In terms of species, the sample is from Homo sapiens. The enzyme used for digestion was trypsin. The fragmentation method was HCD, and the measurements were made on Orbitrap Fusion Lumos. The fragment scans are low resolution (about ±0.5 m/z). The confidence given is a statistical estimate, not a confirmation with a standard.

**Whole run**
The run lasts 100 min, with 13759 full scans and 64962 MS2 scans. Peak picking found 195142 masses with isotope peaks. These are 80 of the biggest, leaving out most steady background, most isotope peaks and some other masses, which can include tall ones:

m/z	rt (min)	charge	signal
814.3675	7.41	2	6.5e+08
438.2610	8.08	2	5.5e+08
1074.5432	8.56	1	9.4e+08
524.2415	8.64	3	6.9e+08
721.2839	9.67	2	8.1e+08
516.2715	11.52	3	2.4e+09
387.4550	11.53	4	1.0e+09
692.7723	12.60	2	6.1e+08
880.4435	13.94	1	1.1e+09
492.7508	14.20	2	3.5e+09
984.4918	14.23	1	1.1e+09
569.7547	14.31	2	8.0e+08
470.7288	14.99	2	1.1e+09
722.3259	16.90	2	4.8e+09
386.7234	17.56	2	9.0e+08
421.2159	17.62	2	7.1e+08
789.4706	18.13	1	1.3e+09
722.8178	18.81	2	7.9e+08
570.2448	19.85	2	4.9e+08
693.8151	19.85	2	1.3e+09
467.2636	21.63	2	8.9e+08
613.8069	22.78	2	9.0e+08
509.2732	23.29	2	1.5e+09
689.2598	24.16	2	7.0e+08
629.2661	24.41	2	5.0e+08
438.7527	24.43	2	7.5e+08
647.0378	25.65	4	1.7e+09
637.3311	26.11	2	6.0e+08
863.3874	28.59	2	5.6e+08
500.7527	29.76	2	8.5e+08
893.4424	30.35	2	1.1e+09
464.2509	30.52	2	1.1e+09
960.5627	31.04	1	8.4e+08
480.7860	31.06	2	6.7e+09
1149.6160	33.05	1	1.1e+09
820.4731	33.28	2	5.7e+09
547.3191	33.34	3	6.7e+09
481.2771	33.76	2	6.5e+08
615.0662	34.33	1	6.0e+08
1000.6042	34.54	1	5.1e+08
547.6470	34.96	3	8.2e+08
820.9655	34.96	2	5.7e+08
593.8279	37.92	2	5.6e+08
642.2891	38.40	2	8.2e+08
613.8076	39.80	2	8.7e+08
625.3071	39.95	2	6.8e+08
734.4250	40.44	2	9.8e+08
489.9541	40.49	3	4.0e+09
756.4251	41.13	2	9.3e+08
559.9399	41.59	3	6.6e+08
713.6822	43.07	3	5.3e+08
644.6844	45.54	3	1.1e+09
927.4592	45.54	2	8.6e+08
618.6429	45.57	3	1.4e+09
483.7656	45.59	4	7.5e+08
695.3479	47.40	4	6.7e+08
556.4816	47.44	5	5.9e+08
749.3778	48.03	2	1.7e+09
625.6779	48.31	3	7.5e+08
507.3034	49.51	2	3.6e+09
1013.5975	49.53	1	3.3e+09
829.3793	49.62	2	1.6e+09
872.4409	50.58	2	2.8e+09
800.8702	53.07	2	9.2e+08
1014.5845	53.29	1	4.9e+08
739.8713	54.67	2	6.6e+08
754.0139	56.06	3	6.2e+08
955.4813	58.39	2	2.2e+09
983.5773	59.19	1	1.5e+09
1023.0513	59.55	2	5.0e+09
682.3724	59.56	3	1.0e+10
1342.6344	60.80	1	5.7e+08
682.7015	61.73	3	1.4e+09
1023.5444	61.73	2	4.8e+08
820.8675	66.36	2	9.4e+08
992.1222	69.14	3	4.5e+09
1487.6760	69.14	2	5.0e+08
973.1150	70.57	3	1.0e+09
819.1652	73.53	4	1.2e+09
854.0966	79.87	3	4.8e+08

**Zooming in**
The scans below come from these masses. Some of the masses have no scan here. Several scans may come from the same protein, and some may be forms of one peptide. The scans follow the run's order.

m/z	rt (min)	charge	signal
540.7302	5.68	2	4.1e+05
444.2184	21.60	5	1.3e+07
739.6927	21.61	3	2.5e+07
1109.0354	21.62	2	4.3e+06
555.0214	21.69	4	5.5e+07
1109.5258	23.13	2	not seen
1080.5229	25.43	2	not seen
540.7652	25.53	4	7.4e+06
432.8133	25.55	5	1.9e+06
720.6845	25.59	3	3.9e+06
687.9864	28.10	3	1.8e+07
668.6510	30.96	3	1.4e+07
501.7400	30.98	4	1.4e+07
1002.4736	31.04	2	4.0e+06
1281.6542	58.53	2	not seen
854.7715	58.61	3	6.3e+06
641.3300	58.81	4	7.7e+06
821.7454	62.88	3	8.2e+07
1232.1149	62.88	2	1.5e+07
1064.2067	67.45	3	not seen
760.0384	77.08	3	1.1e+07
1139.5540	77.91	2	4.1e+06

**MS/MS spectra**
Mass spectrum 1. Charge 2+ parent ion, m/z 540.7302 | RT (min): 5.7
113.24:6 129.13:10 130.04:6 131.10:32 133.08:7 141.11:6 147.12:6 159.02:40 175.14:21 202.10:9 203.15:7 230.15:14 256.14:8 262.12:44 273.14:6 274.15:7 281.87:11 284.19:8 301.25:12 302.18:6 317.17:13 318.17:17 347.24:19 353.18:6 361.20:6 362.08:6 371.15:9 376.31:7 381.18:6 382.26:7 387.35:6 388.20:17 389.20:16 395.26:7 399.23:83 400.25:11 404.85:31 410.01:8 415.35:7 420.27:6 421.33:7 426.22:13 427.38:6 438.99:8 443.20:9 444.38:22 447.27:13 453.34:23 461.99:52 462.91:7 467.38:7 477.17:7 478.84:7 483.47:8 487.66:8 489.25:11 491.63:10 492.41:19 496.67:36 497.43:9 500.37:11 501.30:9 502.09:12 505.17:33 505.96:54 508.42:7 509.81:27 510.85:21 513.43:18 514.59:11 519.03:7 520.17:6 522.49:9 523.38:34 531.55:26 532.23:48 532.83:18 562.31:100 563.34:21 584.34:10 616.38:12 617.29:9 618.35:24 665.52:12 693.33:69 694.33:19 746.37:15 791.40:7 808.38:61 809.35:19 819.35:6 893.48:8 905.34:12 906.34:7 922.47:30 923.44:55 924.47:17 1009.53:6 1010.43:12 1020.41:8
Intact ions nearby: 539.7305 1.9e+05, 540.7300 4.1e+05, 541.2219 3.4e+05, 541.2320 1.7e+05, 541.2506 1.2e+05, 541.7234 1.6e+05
Interpreted peaks:
175.14 y1 +R
262.12 y2 +S
399.23 y3 +H
562.31 y4 +Y
281.87 y4(2+)
693.33 y5 +M
347.24 y5(2+)
808.38 y6 +D
404.85 y6(2+)
922.47 y7 +N
461.99 y7(2+)
1009.53 y8 +S
505.17 y8(2+)
159.02 b2 +AS
273.14 b3 +N
388.20 b4 +D
819.35 b7 +MYH
906.34 b8 +S
381.18 y3-H2O
382.26 y3-NH3
905.34 y7-NH3
141.11 b2-H2O
256.14 b3-NH3
371.15 b4-NH3
502.09 b5-NH3
131.10 a2
400.25 y3 M+1
563.34 y4 M+1
694.33 y5 M+1
809.35 y6 M+1
Peptide: ASNDMYHSR
Confidence: almost certain

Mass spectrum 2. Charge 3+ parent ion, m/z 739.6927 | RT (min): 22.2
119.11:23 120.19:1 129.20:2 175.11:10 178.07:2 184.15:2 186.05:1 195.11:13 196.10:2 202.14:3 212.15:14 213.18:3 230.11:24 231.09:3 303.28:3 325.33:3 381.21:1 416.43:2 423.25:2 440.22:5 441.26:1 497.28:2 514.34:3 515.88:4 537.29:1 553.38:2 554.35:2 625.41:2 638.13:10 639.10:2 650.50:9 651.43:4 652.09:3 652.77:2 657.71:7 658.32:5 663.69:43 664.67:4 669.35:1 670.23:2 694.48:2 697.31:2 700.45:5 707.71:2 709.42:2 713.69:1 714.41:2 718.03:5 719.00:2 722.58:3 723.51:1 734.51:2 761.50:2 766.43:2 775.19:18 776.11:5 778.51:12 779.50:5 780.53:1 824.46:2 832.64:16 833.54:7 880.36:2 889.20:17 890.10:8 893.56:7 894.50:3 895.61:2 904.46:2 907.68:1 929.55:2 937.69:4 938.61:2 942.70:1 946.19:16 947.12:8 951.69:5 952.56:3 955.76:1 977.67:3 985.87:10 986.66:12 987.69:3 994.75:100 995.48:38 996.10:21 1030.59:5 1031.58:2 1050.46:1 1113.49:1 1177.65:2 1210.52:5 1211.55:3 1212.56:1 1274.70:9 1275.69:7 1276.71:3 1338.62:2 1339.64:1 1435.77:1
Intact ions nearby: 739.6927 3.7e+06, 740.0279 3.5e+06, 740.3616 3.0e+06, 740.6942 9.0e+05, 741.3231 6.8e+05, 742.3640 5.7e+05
Interpreted peaks:
175.11 y1 +R
303.28 y2 +K
416.43 y3 +L
650.50 y5 +PH
778.51 y6 +Q
893.56 y7 +D
1030.59 y8 +H
515.88 y8(2+)
1177.65 y9 +F
1274.70 y10 +P
638.13 y10(2+)
718.03 y11(2+) +C(cam)
775.19 y12(2+) +N
832.64 y13(2+) +D
889.20 y14(2+) +L
946.19 y15(2+) +N
994.75 y16(2+) +P
663.69 y16(3+)
230.11 b2 +TQ
554.35 b5 +PNL
212.15 b2-H2O
202.14 a2
985.87 y16-H2O(2+) or y16-NH3(2+)
779.50 y6 M+1
894.50 y7 M+1
1031.58 y8 M+1
1275.69 y10 M+1
Peptide: TQPNLDNC(cam)PFHDQPHLKR
Confidence: almost certain

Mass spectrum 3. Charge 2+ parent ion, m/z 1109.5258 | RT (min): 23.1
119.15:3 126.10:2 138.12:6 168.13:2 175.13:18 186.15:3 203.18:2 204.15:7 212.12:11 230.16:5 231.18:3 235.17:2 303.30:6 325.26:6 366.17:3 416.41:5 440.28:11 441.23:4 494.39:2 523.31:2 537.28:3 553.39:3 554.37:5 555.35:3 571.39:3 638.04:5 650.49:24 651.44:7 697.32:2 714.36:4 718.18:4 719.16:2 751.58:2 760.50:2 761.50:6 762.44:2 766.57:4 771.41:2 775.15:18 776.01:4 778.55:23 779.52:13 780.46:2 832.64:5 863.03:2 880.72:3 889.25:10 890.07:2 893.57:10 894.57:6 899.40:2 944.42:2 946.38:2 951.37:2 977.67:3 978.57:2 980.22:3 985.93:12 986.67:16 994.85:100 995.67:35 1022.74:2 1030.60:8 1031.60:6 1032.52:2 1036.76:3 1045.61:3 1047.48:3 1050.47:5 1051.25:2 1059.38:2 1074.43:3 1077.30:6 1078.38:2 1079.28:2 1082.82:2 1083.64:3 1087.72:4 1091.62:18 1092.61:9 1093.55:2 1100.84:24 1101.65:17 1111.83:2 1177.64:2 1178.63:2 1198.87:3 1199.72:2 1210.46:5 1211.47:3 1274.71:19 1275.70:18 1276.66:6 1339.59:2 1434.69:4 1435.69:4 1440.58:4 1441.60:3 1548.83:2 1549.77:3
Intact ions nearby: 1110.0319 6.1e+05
Relative to scan 2, this peptide measures about 0.98 Da heavier. Shared peaks include scan 2's y3, y5, y6, y7, y8, y9, y10 and y16(2+).
Interpreted peaks:
175.13 y1 +R
303.30 y2 +K
416.41 y3 +L
553.39 y4 +H
650.49 y5 +P
778.55 y6 +Q
893.57 y7 +D
1030.60 y8 +H
1177.64 y9 +F
1274.71 y10 +P
1434.69 y11 +C(cam)
1549.77 y12 +N(deam)
994.85 y16(2+)
230.16 b2 +TQ
441.23 b4 +PN
554.37 b5 +L
944.42 b8 +DN(deam)C(cam)
1440.58 b12
760.50 y6-H2O
761.50 y6-NH3
212.12 b2-H2O
537.28 b5-NH3
1100.84 parent-H2O(2+)
762.44 y6-NH3 M+1
779.52 y6 M+1
894.57 y7 M+1
1031.60 y8 M+1
1275.70 y10 M+1
1435.69 y11 M+1
1441.60 b12 M+1
Peptide: TQPNLDN(deam)C(cam)PFHDQPHLKR
Confidence: highly likely
Could also be: TQPNLDNC(cam)PFHDQ(deam)PHLKR - less likely
Same sequence; the site is what is uncertain.

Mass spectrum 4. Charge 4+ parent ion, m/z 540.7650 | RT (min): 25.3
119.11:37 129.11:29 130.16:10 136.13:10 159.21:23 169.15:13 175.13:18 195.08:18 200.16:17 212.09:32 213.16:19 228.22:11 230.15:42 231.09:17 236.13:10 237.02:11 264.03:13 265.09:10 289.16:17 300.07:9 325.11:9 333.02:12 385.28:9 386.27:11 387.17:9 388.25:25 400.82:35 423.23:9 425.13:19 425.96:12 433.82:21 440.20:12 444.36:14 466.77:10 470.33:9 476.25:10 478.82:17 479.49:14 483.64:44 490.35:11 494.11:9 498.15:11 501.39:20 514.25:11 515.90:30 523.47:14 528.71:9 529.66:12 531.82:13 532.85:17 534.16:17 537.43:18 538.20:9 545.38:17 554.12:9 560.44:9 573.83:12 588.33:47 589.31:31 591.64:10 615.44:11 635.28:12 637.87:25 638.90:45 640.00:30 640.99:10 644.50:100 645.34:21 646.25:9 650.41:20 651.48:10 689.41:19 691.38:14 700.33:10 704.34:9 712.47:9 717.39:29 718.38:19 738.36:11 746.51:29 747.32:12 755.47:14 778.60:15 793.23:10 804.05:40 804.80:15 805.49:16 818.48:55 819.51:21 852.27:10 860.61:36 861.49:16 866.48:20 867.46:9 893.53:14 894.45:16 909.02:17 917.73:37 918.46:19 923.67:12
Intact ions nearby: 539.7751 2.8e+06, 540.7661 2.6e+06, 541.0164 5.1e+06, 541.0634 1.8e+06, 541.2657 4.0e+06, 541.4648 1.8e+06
Compared with scan 2, this peptide measures about 57.03 Da lighter. Recurring here: that scan's b2, y1, y5, y6, y7 and y10(2+). Shifted by that mass, divided by the ion's charge: scan 2's y11(2+) to 689.41, y12(2+) to 746.51, y13(2+) to 804.05, y14(2+) to 860.61, y15(2+) to 917.73.
Interpreted peaks:
175.13 y1 +R
650.41 y5
778.60 y6 +Q
893.53 y7 +D
637.87 y10(2+) +PFH
689.41 y11(2+) +C
746.51 y12(2+) +N
804.05 y13(2+) +D
860.61 y14(2+) +L
917.73 y15(2+) +N
644.50 y16(3+) +P
230.15 b2 +TQ
212.09 b2-H2O
651.48 y5 M+1
Peptide: TQPNLDNCPFHDQPHLKR
Confidence: almost certain

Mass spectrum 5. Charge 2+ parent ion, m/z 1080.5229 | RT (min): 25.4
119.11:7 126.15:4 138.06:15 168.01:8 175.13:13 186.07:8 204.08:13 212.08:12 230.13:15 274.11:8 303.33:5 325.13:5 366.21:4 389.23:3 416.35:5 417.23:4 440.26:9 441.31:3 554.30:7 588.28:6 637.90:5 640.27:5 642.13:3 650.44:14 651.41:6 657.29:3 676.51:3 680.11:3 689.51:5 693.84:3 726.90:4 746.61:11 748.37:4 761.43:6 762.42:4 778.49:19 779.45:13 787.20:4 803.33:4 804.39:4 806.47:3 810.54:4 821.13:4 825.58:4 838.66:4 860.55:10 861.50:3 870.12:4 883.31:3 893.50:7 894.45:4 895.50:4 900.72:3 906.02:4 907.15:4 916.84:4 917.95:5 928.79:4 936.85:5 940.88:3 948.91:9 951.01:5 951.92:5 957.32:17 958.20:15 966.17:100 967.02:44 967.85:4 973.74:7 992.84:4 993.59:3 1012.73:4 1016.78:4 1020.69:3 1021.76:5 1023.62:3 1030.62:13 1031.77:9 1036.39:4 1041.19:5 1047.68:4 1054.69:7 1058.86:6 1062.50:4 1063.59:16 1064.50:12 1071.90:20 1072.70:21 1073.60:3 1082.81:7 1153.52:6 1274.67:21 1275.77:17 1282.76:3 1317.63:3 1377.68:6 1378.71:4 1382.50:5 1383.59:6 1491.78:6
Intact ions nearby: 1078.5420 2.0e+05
The same neutral mass as scan 4, at another charge and at about the same time. The peaks in common include that scan's b2, y1, y5, y6, y7, y10(2+), y12(2+) and y14(2+).
Interpreted peaks:
175.13 y1 +R
303.33 y2 +K
416.35 y3 +L
650.44 y5 +PH
778.49 y6 +Q
893.50 y7 +D
1030.62 y8 +H
1274.67 y10 +PF
637.90 y10(2+)
1377.68 y11 +C
1491.78 y12 +N
746.61 y12(2+)
860.55 y14(2+) +LD
966.17 y16(2+) +PN
230.13 b2 +TQ
554.30 b5 +PNL
1382.50 b12
761.43 y6-NH3
212.08 b2-H2O
894.45 y7 M+1
1031.77 y8 M+1
1275.77 y10 M+1
1378.71 y11 M+1
Peptide: TQPNLDNCPFHDQPHLKR
Confidence: almost certain

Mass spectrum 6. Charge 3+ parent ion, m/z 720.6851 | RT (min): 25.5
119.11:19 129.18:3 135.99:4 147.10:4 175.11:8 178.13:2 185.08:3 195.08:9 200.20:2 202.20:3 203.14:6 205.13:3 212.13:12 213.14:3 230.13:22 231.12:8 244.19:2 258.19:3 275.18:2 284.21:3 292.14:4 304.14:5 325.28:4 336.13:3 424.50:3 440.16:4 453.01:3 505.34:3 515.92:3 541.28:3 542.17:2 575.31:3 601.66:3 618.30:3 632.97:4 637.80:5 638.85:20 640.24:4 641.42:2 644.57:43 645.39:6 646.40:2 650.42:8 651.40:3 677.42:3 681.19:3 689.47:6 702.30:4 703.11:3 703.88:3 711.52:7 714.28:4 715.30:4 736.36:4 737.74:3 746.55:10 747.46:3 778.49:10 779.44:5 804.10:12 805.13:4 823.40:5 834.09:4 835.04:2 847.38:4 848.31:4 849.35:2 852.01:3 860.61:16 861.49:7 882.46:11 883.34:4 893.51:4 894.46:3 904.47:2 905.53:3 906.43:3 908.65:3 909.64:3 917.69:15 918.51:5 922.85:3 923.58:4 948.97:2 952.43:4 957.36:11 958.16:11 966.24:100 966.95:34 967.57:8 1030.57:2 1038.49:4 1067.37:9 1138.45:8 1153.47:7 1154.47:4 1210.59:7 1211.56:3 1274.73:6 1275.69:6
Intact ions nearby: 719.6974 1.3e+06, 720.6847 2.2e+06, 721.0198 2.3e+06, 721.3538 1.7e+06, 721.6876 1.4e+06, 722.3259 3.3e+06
The same neutral mass as scan 5, in a different charge state and at about the same time. Shared peaks include scan 5's y5, y6, y7, y8, y10, y12(2+), y14(2+) and y16(2+).
Interpreted peaks:
175.11 y1 +R
650.42 y5
778.49 y6 +Q
893.51 y7 +D
1030.57 y8 +H
1274.73 y10 +PF
689.47 y11(2+) +C
746.55 y12(2+) +N
804.10 y13(2+) +D
860.61 y14(2+) +L
917.69 y15(2+) +N
966.24 y16(2+) +P
644.57 y16(3+)
230.13 b2 +TQ
212.13 b2-H2O
202.20 a2
957.36 y16-H2O(2+) or y16-NH3(2+)
779.44 y6 M+1
894.46 y7 M+1
Peptide: TQPNLDNCPFHDQPHLKR
Confidence: almost certain

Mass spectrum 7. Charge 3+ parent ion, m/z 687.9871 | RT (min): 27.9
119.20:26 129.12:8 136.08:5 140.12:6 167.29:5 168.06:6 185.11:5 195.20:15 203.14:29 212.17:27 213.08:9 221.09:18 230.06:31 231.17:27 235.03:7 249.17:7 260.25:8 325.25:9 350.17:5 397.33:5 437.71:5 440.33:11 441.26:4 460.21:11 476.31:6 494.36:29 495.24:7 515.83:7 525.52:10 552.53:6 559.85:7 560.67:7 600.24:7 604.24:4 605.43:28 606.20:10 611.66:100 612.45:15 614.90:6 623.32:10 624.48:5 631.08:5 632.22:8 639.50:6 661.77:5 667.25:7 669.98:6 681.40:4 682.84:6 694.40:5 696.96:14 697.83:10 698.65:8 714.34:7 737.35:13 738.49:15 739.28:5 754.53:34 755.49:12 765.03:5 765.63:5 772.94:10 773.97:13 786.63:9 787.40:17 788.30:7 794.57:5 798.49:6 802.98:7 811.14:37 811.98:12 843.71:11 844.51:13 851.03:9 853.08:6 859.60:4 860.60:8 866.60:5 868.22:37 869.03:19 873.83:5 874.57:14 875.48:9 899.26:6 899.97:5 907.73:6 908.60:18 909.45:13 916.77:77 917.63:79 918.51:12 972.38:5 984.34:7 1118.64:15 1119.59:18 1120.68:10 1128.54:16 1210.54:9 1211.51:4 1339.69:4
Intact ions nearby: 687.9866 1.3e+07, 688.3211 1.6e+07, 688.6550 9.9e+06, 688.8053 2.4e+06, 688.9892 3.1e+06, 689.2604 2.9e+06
Against scan 3, this peptide measures about 156.10 Da lighter. Shared peaks include scan 3's b2. Shifted by that mass: that scan's y3 to 260.25 (y2 here), y4 to 397.33 (y3 here), y5 to 494.36 (y4 here), y7 to 737.35 (y6 here), y8 to 874.57 (y7 here).
Interpreted peaks:
260.25 y2 +LK
397.33 y3 +H
494.36 y4 +P
737.35 y6 +DQ
874.57 y7 +H
1118.64 y9 +PF
559.85 y9(2+)
754.53 y12(2+) +DN(deam)C(cam)
811.14 y13(2+) +L
868.22 y14(2+) +N
916.77 y15(2+) +P
611.66 y15(3+)
230.06 b2 +TQ
129.12 y1-H2O
476.31 y4-H2O
605.43 y5-NH3
212.17 b2-H2O
495.24 y4 M+1
875.48 y7 M+1
Peptide: TQPNLDN(deam)C(cam)PFHDQPHLK
Confidence: about even
Could also be: TQPN(deam)LDNC(cam)PFHDQPHLK - less likely
Same sequence; the site is what is uncertain.

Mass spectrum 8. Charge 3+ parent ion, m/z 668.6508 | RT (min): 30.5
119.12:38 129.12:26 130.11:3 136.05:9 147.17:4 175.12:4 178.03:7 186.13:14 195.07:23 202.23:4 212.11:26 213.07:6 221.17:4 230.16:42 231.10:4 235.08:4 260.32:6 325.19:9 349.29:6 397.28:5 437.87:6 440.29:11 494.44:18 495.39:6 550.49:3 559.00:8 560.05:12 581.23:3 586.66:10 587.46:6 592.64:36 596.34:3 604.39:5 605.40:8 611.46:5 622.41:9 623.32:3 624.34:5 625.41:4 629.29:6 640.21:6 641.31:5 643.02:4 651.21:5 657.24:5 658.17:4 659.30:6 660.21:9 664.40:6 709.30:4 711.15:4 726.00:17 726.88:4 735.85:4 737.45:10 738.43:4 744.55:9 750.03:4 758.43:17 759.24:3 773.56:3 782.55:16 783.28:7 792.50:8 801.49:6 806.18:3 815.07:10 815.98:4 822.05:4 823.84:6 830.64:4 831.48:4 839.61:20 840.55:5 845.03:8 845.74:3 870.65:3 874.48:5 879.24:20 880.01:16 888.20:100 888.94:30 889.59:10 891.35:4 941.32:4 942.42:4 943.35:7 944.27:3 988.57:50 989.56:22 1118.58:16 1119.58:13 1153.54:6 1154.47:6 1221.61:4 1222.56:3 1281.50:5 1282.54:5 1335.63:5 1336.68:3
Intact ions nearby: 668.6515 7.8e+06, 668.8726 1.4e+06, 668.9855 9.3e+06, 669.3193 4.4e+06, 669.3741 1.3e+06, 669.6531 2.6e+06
Compared with scan 4, the neutral mass is about 156.10 Da lighter. Recurring here: that scan's b2. Moved by the same mass, divided by the ion's charge: scan 4's y5 to 494.44 (y4 here), y6 to 622.41 (y5 here), y7 to 737.45 (y6 here), y10(2+) to 560.05 (y9(2+) here), y11(2+) to 611.46 (y10(2+) here).
Interpreted peaks:
147.17 y1 +K
260.32 y2 +L
397.28 y3 +H
494.44 y4 +P
622.41 y5 +Q
737.45 y6 +D
874.48 y7 +H
1118.58 y9 +PF
560.05 y9(2+)
1221.61 y10 +C
611.46 y10(2+)
1335.63 y11 +N
726.00 y12(2+) +D
782.55 y13(2+) +L
839.61 y14(2+) +N
888.20 y15(2+) +P
592.64 y15(3+)
230.16 b2 +TQ
783.28 b7
129.12 y1-H2O
604.39 y5-H2O
605.40 y5-NH3
879.24 y15-H2O(2+)
212.11 b2-H2O
202.23 a2
495.39 y4 M+1
623.32 y5 M+1
738.43 y6 M+1
1119.58 y9 M+1
1222.56 y10 M+1
1336.68 y11 M+1
Peptide: TQPNLDNCPFHDQPHLK
Confidence: almost certain

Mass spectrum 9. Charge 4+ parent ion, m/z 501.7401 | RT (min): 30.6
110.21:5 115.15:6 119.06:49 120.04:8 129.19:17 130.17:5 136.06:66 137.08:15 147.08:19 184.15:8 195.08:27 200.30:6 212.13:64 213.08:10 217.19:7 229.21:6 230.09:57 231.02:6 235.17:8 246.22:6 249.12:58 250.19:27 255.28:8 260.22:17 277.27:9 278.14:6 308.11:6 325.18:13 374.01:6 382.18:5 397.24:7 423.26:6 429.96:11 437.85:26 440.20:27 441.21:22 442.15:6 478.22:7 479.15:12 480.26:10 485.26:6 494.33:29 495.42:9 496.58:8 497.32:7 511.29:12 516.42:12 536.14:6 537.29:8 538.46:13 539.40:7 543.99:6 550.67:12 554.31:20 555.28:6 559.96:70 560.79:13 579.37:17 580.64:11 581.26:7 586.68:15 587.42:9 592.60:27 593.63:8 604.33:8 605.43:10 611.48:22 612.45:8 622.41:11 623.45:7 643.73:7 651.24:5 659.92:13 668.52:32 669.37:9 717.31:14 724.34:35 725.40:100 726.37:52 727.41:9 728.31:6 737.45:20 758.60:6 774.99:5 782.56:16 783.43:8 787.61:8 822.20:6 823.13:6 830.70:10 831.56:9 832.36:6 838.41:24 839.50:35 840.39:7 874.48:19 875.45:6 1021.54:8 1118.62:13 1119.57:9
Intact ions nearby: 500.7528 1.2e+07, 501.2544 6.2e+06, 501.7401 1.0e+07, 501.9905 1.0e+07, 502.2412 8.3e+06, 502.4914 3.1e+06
Same neutral mass as scan 8, at another charge and at about the same time. Recurring here: that scan's y6, y7, y9, y9(2+), y10(2+), y13(2+), y14(2+) and y15(3+).
Interpreted peaks:
147.08 y1 +K
260.22 y2 +L
397.24 y3 +H
494.33 y4 +P
622.41 y5 +Q
737.45 y6 +D
874.48 y7 +H
437.85 y7(2+)
1021.54 y8 +F
511.29 y8(2+)
1118.62 y9 +P
559.96 y9(2+)
611.48 y10(2+) +C
668.52 y11(2+) +N
782.56 y13(2+) +LD
839.50 y14(2+) +N
592.60 y15(3+) +P
230.09 b2 +TQ
554.31 b5 +PNL
604.33 y5-H2O
212.13 b2-H2O
423.26 b4-H2O
537.29 b5-NH3
651.24 b6-H2O
110.21 immonium H
495.42 y4 M+1
555.28 b5 M+1
875.45 y7 M+1
1119.57 y9 M+1
Peptide: TQPNLDNCPFHDQPHLK
Confidence: almost certain

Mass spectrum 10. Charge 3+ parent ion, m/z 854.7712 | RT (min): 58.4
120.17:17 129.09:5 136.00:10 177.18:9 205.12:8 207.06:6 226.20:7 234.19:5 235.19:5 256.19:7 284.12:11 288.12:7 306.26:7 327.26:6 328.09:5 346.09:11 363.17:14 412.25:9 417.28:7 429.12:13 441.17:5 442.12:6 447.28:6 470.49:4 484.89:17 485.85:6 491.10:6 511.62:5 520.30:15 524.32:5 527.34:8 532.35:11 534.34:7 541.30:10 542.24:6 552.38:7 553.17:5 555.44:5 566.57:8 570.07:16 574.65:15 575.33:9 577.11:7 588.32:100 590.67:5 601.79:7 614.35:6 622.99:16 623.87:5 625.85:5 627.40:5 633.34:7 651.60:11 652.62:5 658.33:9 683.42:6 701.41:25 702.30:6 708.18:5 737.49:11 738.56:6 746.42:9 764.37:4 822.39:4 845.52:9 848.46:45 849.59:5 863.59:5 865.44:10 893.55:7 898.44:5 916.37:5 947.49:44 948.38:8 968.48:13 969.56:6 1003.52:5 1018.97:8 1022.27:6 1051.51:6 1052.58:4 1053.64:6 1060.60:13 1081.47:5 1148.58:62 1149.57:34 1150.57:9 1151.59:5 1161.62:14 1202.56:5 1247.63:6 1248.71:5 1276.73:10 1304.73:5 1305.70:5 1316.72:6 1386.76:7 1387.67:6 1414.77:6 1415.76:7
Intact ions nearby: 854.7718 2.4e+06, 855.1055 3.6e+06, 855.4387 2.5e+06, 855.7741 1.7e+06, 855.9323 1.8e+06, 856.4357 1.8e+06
Interpreted peaks:
234.19 y2 +SK
737.49 y7
865.44 y8 +Q
1051.51 y9 +W
1148.58 y10 +P
574.65 y10(2+)
1247.63 y11 +V
968.48 b8
484.89 b8(2+)
1081.47 b9 +I
541.30 b9(2+)
622.99 b10(2+) +Y
658.33 b11(2+) +A
1414.77 b12 +V
588.32 b5-H2O
822.39 b7-H2O
120.17 immonium F
136.00 immonium Y
738.56 y7 M+1
969.56 b8 M+1
1052.58 y9 M+1
1149.57 y10 M+1
1248.71 y11 M+1
Peptide: RKAFCSFQIYAVPWQGTMTLSK
Confidence: highly likely

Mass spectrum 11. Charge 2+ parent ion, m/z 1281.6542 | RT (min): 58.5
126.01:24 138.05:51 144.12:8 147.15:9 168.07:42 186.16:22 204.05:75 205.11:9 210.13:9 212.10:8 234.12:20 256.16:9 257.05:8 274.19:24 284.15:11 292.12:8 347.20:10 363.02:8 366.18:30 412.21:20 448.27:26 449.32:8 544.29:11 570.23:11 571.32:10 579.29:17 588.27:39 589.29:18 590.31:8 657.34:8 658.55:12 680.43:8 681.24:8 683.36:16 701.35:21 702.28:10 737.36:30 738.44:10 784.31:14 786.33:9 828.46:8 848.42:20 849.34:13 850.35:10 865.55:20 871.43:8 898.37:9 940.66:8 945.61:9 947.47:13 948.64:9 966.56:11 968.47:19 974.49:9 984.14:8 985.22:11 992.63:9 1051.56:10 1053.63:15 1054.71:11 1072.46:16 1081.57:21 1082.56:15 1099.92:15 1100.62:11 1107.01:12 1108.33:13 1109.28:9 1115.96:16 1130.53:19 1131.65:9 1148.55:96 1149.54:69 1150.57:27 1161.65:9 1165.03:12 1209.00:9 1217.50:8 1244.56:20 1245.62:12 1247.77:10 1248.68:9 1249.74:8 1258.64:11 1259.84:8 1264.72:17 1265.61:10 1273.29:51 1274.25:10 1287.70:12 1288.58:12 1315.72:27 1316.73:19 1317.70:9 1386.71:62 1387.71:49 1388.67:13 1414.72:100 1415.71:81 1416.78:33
The same neutral mass as scan 10, at another charge and at about the same time. The peaks in common include scan 10's b9, b12, y2, y7, y8, y9, y10 and y11.
Interpreted peaks:
147.15 y1 +K
234.12 y2 +S
347.20 y3 +L
448.27 y4 +T
579.29 y5 +M
680.43 y6 +T
737.36 y7 +G
865.55 y8 +Q
1051.56 y9 +W
1148.55 y10 +P
1247.77 y11 +V
968.47 b8
1081.57 b9 +I
1244.56 b10 +Y
1315.72 b11 +A
1414.72 b12 +V
848.42 y8-NH3
588.27 b5-H2O
1053.63 a9
1287.70 a11
1130.53 y10-H2O or y20-H2O(2+)
449.32 y4 M+1
738.44 y7 M+1
849.34 y8-NH3 M+1
1082.56 b9 M+1
1149.54 y10 M+1
1245.62 b10 M+1
1248.68 y11 M+1
1316.73 b11 M+1
1415.71 b12 M+1
Peptide: RKAFCSFQIYAVPWQGTMTLSK
Confidence: almost certain

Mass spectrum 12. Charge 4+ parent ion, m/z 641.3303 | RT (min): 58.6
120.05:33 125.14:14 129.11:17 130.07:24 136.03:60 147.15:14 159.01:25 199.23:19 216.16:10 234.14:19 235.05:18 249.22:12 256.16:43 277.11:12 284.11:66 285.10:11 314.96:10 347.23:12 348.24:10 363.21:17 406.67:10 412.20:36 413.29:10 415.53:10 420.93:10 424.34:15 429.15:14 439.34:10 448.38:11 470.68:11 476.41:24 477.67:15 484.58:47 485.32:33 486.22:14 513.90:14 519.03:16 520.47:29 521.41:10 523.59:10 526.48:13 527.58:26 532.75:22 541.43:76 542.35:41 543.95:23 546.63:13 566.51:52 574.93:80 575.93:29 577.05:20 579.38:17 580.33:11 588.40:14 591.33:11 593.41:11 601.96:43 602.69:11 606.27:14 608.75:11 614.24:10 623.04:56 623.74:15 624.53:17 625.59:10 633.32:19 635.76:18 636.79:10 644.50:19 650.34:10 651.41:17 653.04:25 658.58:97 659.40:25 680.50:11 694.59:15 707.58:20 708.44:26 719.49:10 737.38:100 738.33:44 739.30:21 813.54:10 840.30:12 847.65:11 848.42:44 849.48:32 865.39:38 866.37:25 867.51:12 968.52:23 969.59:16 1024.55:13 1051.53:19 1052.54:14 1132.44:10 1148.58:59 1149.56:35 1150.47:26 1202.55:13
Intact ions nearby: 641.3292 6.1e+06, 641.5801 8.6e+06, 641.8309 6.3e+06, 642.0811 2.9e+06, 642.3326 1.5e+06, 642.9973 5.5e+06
Same neutral mass as scan 10, at another charge and at about the same time. Recurring here: scan 10's b10(2+), b11(2+), y2, y7, y8, y9, y10 and y10(2+).
Interpreted peaks:
147.15 y1 +K
234.14 y2 +S
347.23 y3 +L
448.38 y4 +T
579.38 y5 +M
680.50 y6 +T
737.38 y7 +G
865.39 y8 +Q
1051.53 y9 +W
1148.58 y10 +P
574.93 y10(2+)
624.53 y11(2+) +V
606.27 b5
420.93 b7(2+) +SF
968.52 b8 +Q
541.43 b9(2+) +I
623.04 b10(2+) +Y
658.58 b11(2+) +A
130.07 y1-NH3
588.40 b5-H2O
129.11 a1 or y1-H2O
120.05 immonium F
136.03 immonium Y
159.01 immonium W
738.33 y7 M+1
866.37 y8 M+1
969.59 b8 M+1
1052.54 y9 M+1
1149.56 y10 M+1
Peptide: RKAFCSFQIYAVPWQGTMTLSK
Confidence: almost certain

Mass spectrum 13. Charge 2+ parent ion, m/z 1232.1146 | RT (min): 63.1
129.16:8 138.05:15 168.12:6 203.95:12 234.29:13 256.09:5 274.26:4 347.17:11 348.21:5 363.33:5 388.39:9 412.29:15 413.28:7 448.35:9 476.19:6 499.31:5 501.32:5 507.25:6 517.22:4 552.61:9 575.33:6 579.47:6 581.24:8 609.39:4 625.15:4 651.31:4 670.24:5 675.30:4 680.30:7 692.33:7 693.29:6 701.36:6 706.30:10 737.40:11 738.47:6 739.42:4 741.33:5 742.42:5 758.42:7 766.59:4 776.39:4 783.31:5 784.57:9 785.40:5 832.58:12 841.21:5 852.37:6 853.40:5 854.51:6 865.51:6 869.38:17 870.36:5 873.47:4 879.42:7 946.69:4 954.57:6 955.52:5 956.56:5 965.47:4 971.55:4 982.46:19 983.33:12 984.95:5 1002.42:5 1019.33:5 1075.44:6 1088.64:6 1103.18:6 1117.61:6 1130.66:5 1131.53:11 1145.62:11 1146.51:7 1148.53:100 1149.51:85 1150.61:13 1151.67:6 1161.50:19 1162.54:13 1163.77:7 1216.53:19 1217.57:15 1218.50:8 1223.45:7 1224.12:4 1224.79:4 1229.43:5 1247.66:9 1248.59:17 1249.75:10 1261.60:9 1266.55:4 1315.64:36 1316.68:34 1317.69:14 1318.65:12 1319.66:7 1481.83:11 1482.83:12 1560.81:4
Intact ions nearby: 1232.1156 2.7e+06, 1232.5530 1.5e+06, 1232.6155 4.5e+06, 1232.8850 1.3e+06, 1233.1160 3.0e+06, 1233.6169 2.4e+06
Relative to scan 10, the neutral mass is about 99.08 Da lighter. The peaks in common include scan 10's y2, y7, y8, y10 and y11. Shifted by that mass: that scan's b8 to 869.38 (b7 here), b9 to 982.46 (b8 here), b12 to 1315.64 (b11 here).
Interpreted peaks:
234.29 y2 +SK
448.35 y4 +TL
680.30 y6 +TM
737.40 y7 +G
865.51 y8 +Q
1148.53 y10 +PW
1247.66 y11 +V
1318.65 y12 +A
1481.83 y13 +Y
507.25 b4
741.33 b6 +SF
869.38 b7 +Q
982.46 b8 +I
1145.62 b9 +Y
1216.53 b10 +A
1315.64 b11 +V
129.16 y1-H2O
1131.53 y10-NH3
852.37 b7-NH3
965.47 b8-NH3
954.57 a8
1117.61 a9
347.17 y3 or b3
738.47 y7 M+1
870.36 b7 M+1
983.33 b8 M+1
1146.51 b9 M+1
1149.51 y10 M+1
1217.57 b10 M+1
1316.68 b11 M+1
1319.66 y12 M+1
1482.83 y13 M+1
Peptide: KAFC(cam)SFQIYAVPWQGTMTLSK
Confidence: almost certain

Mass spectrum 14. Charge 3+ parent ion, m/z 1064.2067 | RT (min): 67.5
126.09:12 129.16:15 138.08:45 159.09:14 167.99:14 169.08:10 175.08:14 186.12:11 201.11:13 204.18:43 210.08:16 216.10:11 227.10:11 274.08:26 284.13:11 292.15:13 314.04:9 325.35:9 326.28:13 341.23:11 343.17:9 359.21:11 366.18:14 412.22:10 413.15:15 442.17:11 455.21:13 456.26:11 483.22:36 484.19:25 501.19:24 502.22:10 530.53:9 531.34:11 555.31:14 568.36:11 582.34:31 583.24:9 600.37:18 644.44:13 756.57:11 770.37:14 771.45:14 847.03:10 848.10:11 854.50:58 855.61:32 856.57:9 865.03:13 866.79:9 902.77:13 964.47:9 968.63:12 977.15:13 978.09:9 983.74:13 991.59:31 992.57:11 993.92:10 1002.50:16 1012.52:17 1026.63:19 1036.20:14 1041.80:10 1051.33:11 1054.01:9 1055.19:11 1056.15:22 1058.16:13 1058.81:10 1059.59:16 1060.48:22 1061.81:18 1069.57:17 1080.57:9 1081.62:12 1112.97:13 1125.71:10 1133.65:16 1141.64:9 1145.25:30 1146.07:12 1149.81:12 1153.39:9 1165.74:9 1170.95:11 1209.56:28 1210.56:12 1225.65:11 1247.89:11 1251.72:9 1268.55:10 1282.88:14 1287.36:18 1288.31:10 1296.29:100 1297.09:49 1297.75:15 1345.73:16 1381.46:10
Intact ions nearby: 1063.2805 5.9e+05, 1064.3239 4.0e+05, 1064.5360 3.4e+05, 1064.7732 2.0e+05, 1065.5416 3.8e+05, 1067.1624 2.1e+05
Interpreted peaks:
175.08 y1 +R
531.34 y4 +QID
644.44 y5 +I
854.50 y7 +PI
991.59 y8 +H
1251.72 y10 +FL
847.03 y14(2+)
1012.52 y17(2+) +SDQ(deam)
1133.65 y19(2+) +EL
1247.89 y21(2+) +EV
1296.29 y22(2+) +P
1345.73 y23(2+) +V
1381.46 y24(2+) +A
159.09 b2 +GT
359.21 b4 +EA
501.19 b6 +AA
600.37 b7 +V
341.23 b4-H2O
412.22 b5-H2O
483.22 b6-H2O
582.34 b7-H2O
502.22 b6 M+1
583.24 b7-H2O M+1
855.61 y7 M+1
992.57 y8 M+1
Peptide: GTEAAAVPEVELSDQ(deam)PENTFLHPIIQIDR
Confidence: more likely than not
Could also be: GTEAAAVPEVELSDQPEN(deam)TFLHPIIQIDR - less likely
Same sequence; the site is what is uncertain.

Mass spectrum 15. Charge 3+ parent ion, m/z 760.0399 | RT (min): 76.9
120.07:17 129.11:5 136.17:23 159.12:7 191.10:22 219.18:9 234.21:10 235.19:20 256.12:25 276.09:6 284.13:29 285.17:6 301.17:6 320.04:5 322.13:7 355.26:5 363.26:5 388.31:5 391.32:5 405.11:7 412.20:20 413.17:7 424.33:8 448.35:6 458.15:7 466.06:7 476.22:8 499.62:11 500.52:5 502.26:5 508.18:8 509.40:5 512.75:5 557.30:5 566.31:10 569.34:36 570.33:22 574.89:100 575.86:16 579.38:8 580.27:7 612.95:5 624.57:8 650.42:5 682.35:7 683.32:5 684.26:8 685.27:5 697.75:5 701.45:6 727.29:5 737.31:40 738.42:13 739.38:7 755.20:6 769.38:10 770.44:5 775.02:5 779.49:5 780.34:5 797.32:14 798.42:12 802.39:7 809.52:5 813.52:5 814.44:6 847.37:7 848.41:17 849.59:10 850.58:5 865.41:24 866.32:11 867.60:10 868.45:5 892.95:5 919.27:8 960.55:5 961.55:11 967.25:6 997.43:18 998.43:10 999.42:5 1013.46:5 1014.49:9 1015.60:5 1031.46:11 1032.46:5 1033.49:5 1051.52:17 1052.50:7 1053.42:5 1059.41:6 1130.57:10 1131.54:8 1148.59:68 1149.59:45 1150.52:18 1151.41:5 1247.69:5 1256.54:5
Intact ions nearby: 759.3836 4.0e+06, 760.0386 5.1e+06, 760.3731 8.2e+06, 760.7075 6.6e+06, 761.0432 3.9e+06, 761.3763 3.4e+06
Against scan 13, the neutral mass is about 185.12 Da lighter. The peaks in common include scan 13's y2, y4, y7, y8, y10 and y11. Shifted by that mass: scan 13's b4 to 322.13 (b3 here), b7 to 684.26 (b6 here), b8 to 797.32 (b7 here), b9 to 960.55 (b8 here), b10 to 1031.46 (b9 here).
Interpreted peaks:
234.21 y2 +SK
448.35 y4 +TL
579.38 y5 +M
737.31 y7 +GT
865.41 y8 +Q
1051.52 y9 +W
1148.59 y10 +P
574.89 y10(2+)
1247.69 y11 +V
624.57 y11(2+)
219.18 b2 +AF
322.13 b3 +C
684.26 b6 +SFQ
797.32 b7 +I
960.55 b8 +Y
1031.46 b9 +A
1130.57 b10 +V
129.11 y1-H2O
847.37 y8-H2O
848.41 y8-NH3
1033.49 y9-H2O
1013.46 b9-H2O
191.10 a2
769.38 a7
120.07 immonium F
136.17 immonium Y
159.12 immonium W
738.42 y7 M+1
849.59 y8-NH3 M+1
866.32 y8 M+1
1032.46 b9 M+1
1052.50 y9 M+1
1131.54 b10 M+1
1149.59 y10 M+1
Peptide: AFCSFQIYAVPWQGTMTLSK
Confidence: almost certain

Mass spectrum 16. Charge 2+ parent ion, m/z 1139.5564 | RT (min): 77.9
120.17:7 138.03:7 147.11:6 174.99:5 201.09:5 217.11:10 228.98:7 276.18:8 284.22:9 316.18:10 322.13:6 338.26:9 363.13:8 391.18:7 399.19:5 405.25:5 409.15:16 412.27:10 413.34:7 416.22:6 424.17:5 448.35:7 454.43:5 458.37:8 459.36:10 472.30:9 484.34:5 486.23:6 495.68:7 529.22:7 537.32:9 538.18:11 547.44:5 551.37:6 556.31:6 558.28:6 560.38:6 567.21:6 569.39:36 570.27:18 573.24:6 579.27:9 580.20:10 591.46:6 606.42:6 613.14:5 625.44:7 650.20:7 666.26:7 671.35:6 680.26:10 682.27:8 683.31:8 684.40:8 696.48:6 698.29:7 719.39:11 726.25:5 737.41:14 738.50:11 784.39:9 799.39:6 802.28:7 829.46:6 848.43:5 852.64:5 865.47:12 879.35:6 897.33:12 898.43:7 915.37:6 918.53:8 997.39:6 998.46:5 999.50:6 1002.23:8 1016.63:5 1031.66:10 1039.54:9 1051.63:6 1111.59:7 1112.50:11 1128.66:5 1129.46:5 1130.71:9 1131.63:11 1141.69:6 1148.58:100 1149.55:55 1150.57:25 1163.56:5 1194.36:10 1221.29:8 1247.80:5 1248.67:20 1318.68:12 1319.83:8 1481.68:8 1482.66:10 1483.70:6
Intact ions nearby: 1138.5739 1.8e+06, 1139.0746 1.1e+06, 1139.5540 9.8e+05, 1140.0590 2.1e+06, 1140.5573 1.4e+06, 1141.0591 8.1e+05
Same neutral mass as scan 15, at another charge. Recurring here: scan 15's b6, b9, y4, y5, y7, y8, y9 and y10.
Interpreted peaks:
147.11 y1 +K
448.35 y4 +TLS
579.27 y5 +M
680.26 y6 +T
737.41 y7 +G
865.47 y8 +Q
1051.63 y9 +W
1148.58 y10 +P
1318.68 y12 +AV
1481.68 y13 +Y
322.13 b3 +AFC
409.15 b4 +S
556.31 b5 +F
684.40 b6 +Q
1031.66 b9 +IYA
217.11 y2-NH3
719.39 y7-H2O
848.43 y8-NH3
201.09 b2-H2O
391.18 b4-H2O
538.18 b5-H2O
666.26 b6-H2O
1112.50 b10-H2O
1130.71 parent-H2O(2+)
120.17 immonium F
1149.55 y10 M+1
1319.83 y12 M+1
Peptide: AFCSFQIYAVPWQGTMTLSK
Confidence: almost certain

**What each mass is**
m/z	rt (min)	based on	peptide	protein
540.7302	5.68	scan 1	ASNDMYHSR	CST3
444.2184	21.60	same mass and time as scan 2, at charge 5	TQPNLDNC(cam)PFHDQPHLKR	CST3
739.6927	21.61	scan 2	TQPNLDNC(cam)PFHDQPHLKR	CST3
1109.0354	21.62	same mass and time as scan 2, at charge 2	TQPNLDNC(cam)PFHDQPHLKR	CST3
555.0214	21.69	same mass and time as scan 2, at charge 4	TQPNLDNC(cam)PFHDQPHLKR	CST3
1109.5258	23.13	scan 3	TQPNLDN(deam)C(cam)PFHDQPHLKR (site uncertain)	CST3
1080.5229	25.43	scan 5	TQPNLDNCPFHDQPHLKR	CST3
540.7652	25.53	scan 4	TQPNLDNCPFHDQPHLKR	CST3
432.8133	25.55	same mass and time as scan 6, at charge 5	TQPNLDNCPFHDQPHLKR	CST3
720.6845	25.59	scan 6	TQPNLDNCPFHDQPHLKR	CST3
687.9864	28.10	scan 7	TQPNLDN(deam)C(cam)PFHDQPHLK (uncertain)	CST3, if the peptide is right
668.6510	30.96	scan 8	TQPNLDNCPFHDQPHLK	CST3
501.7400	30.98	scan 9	TQPNLDNCPFHDQPHLK	CST3
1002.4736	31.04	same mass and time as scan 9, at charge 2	TQPNLDNCPFHDQPHLK	CST3
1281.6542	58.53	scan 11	RKAFCSFQIYAVPWQGTMTLSK	CST3
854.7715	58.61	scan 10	RKAFCSFQIYAVPWQGTMTLSK	CST3
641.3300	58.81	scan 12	RKAFCSFQIYAVPWQGTMTLSK	CST3
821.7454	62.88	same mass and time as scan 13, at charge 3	KAFC(cam)SFQIYAVPWQGTMTLSK	CST3
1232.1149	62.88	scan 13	KAFC(cam)SFQIYAVPWQGTMTLSK	CST3
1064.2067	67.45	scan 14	GTEAAAVPEVELSDQ(deam)PENTFLHPIIQIDR (site uncertain)	SERPINA7
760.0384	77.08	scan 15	AFCSFQIYAVPWQGTMTLSK	CST3
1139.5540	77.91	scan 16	AFCSFQIYAVPWQGTMTLSK	CST3

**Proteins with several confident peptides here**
- Scans 1, 2, 3, 4, 5, 6, 8, 9, 10, 11, 12, 13, 15 and 16: 6 peptides of Cystatin-C (CST3, P01034). These scans cover residues 63-71 and 102-140 of its 146 residues. Scan 7 may belong here too.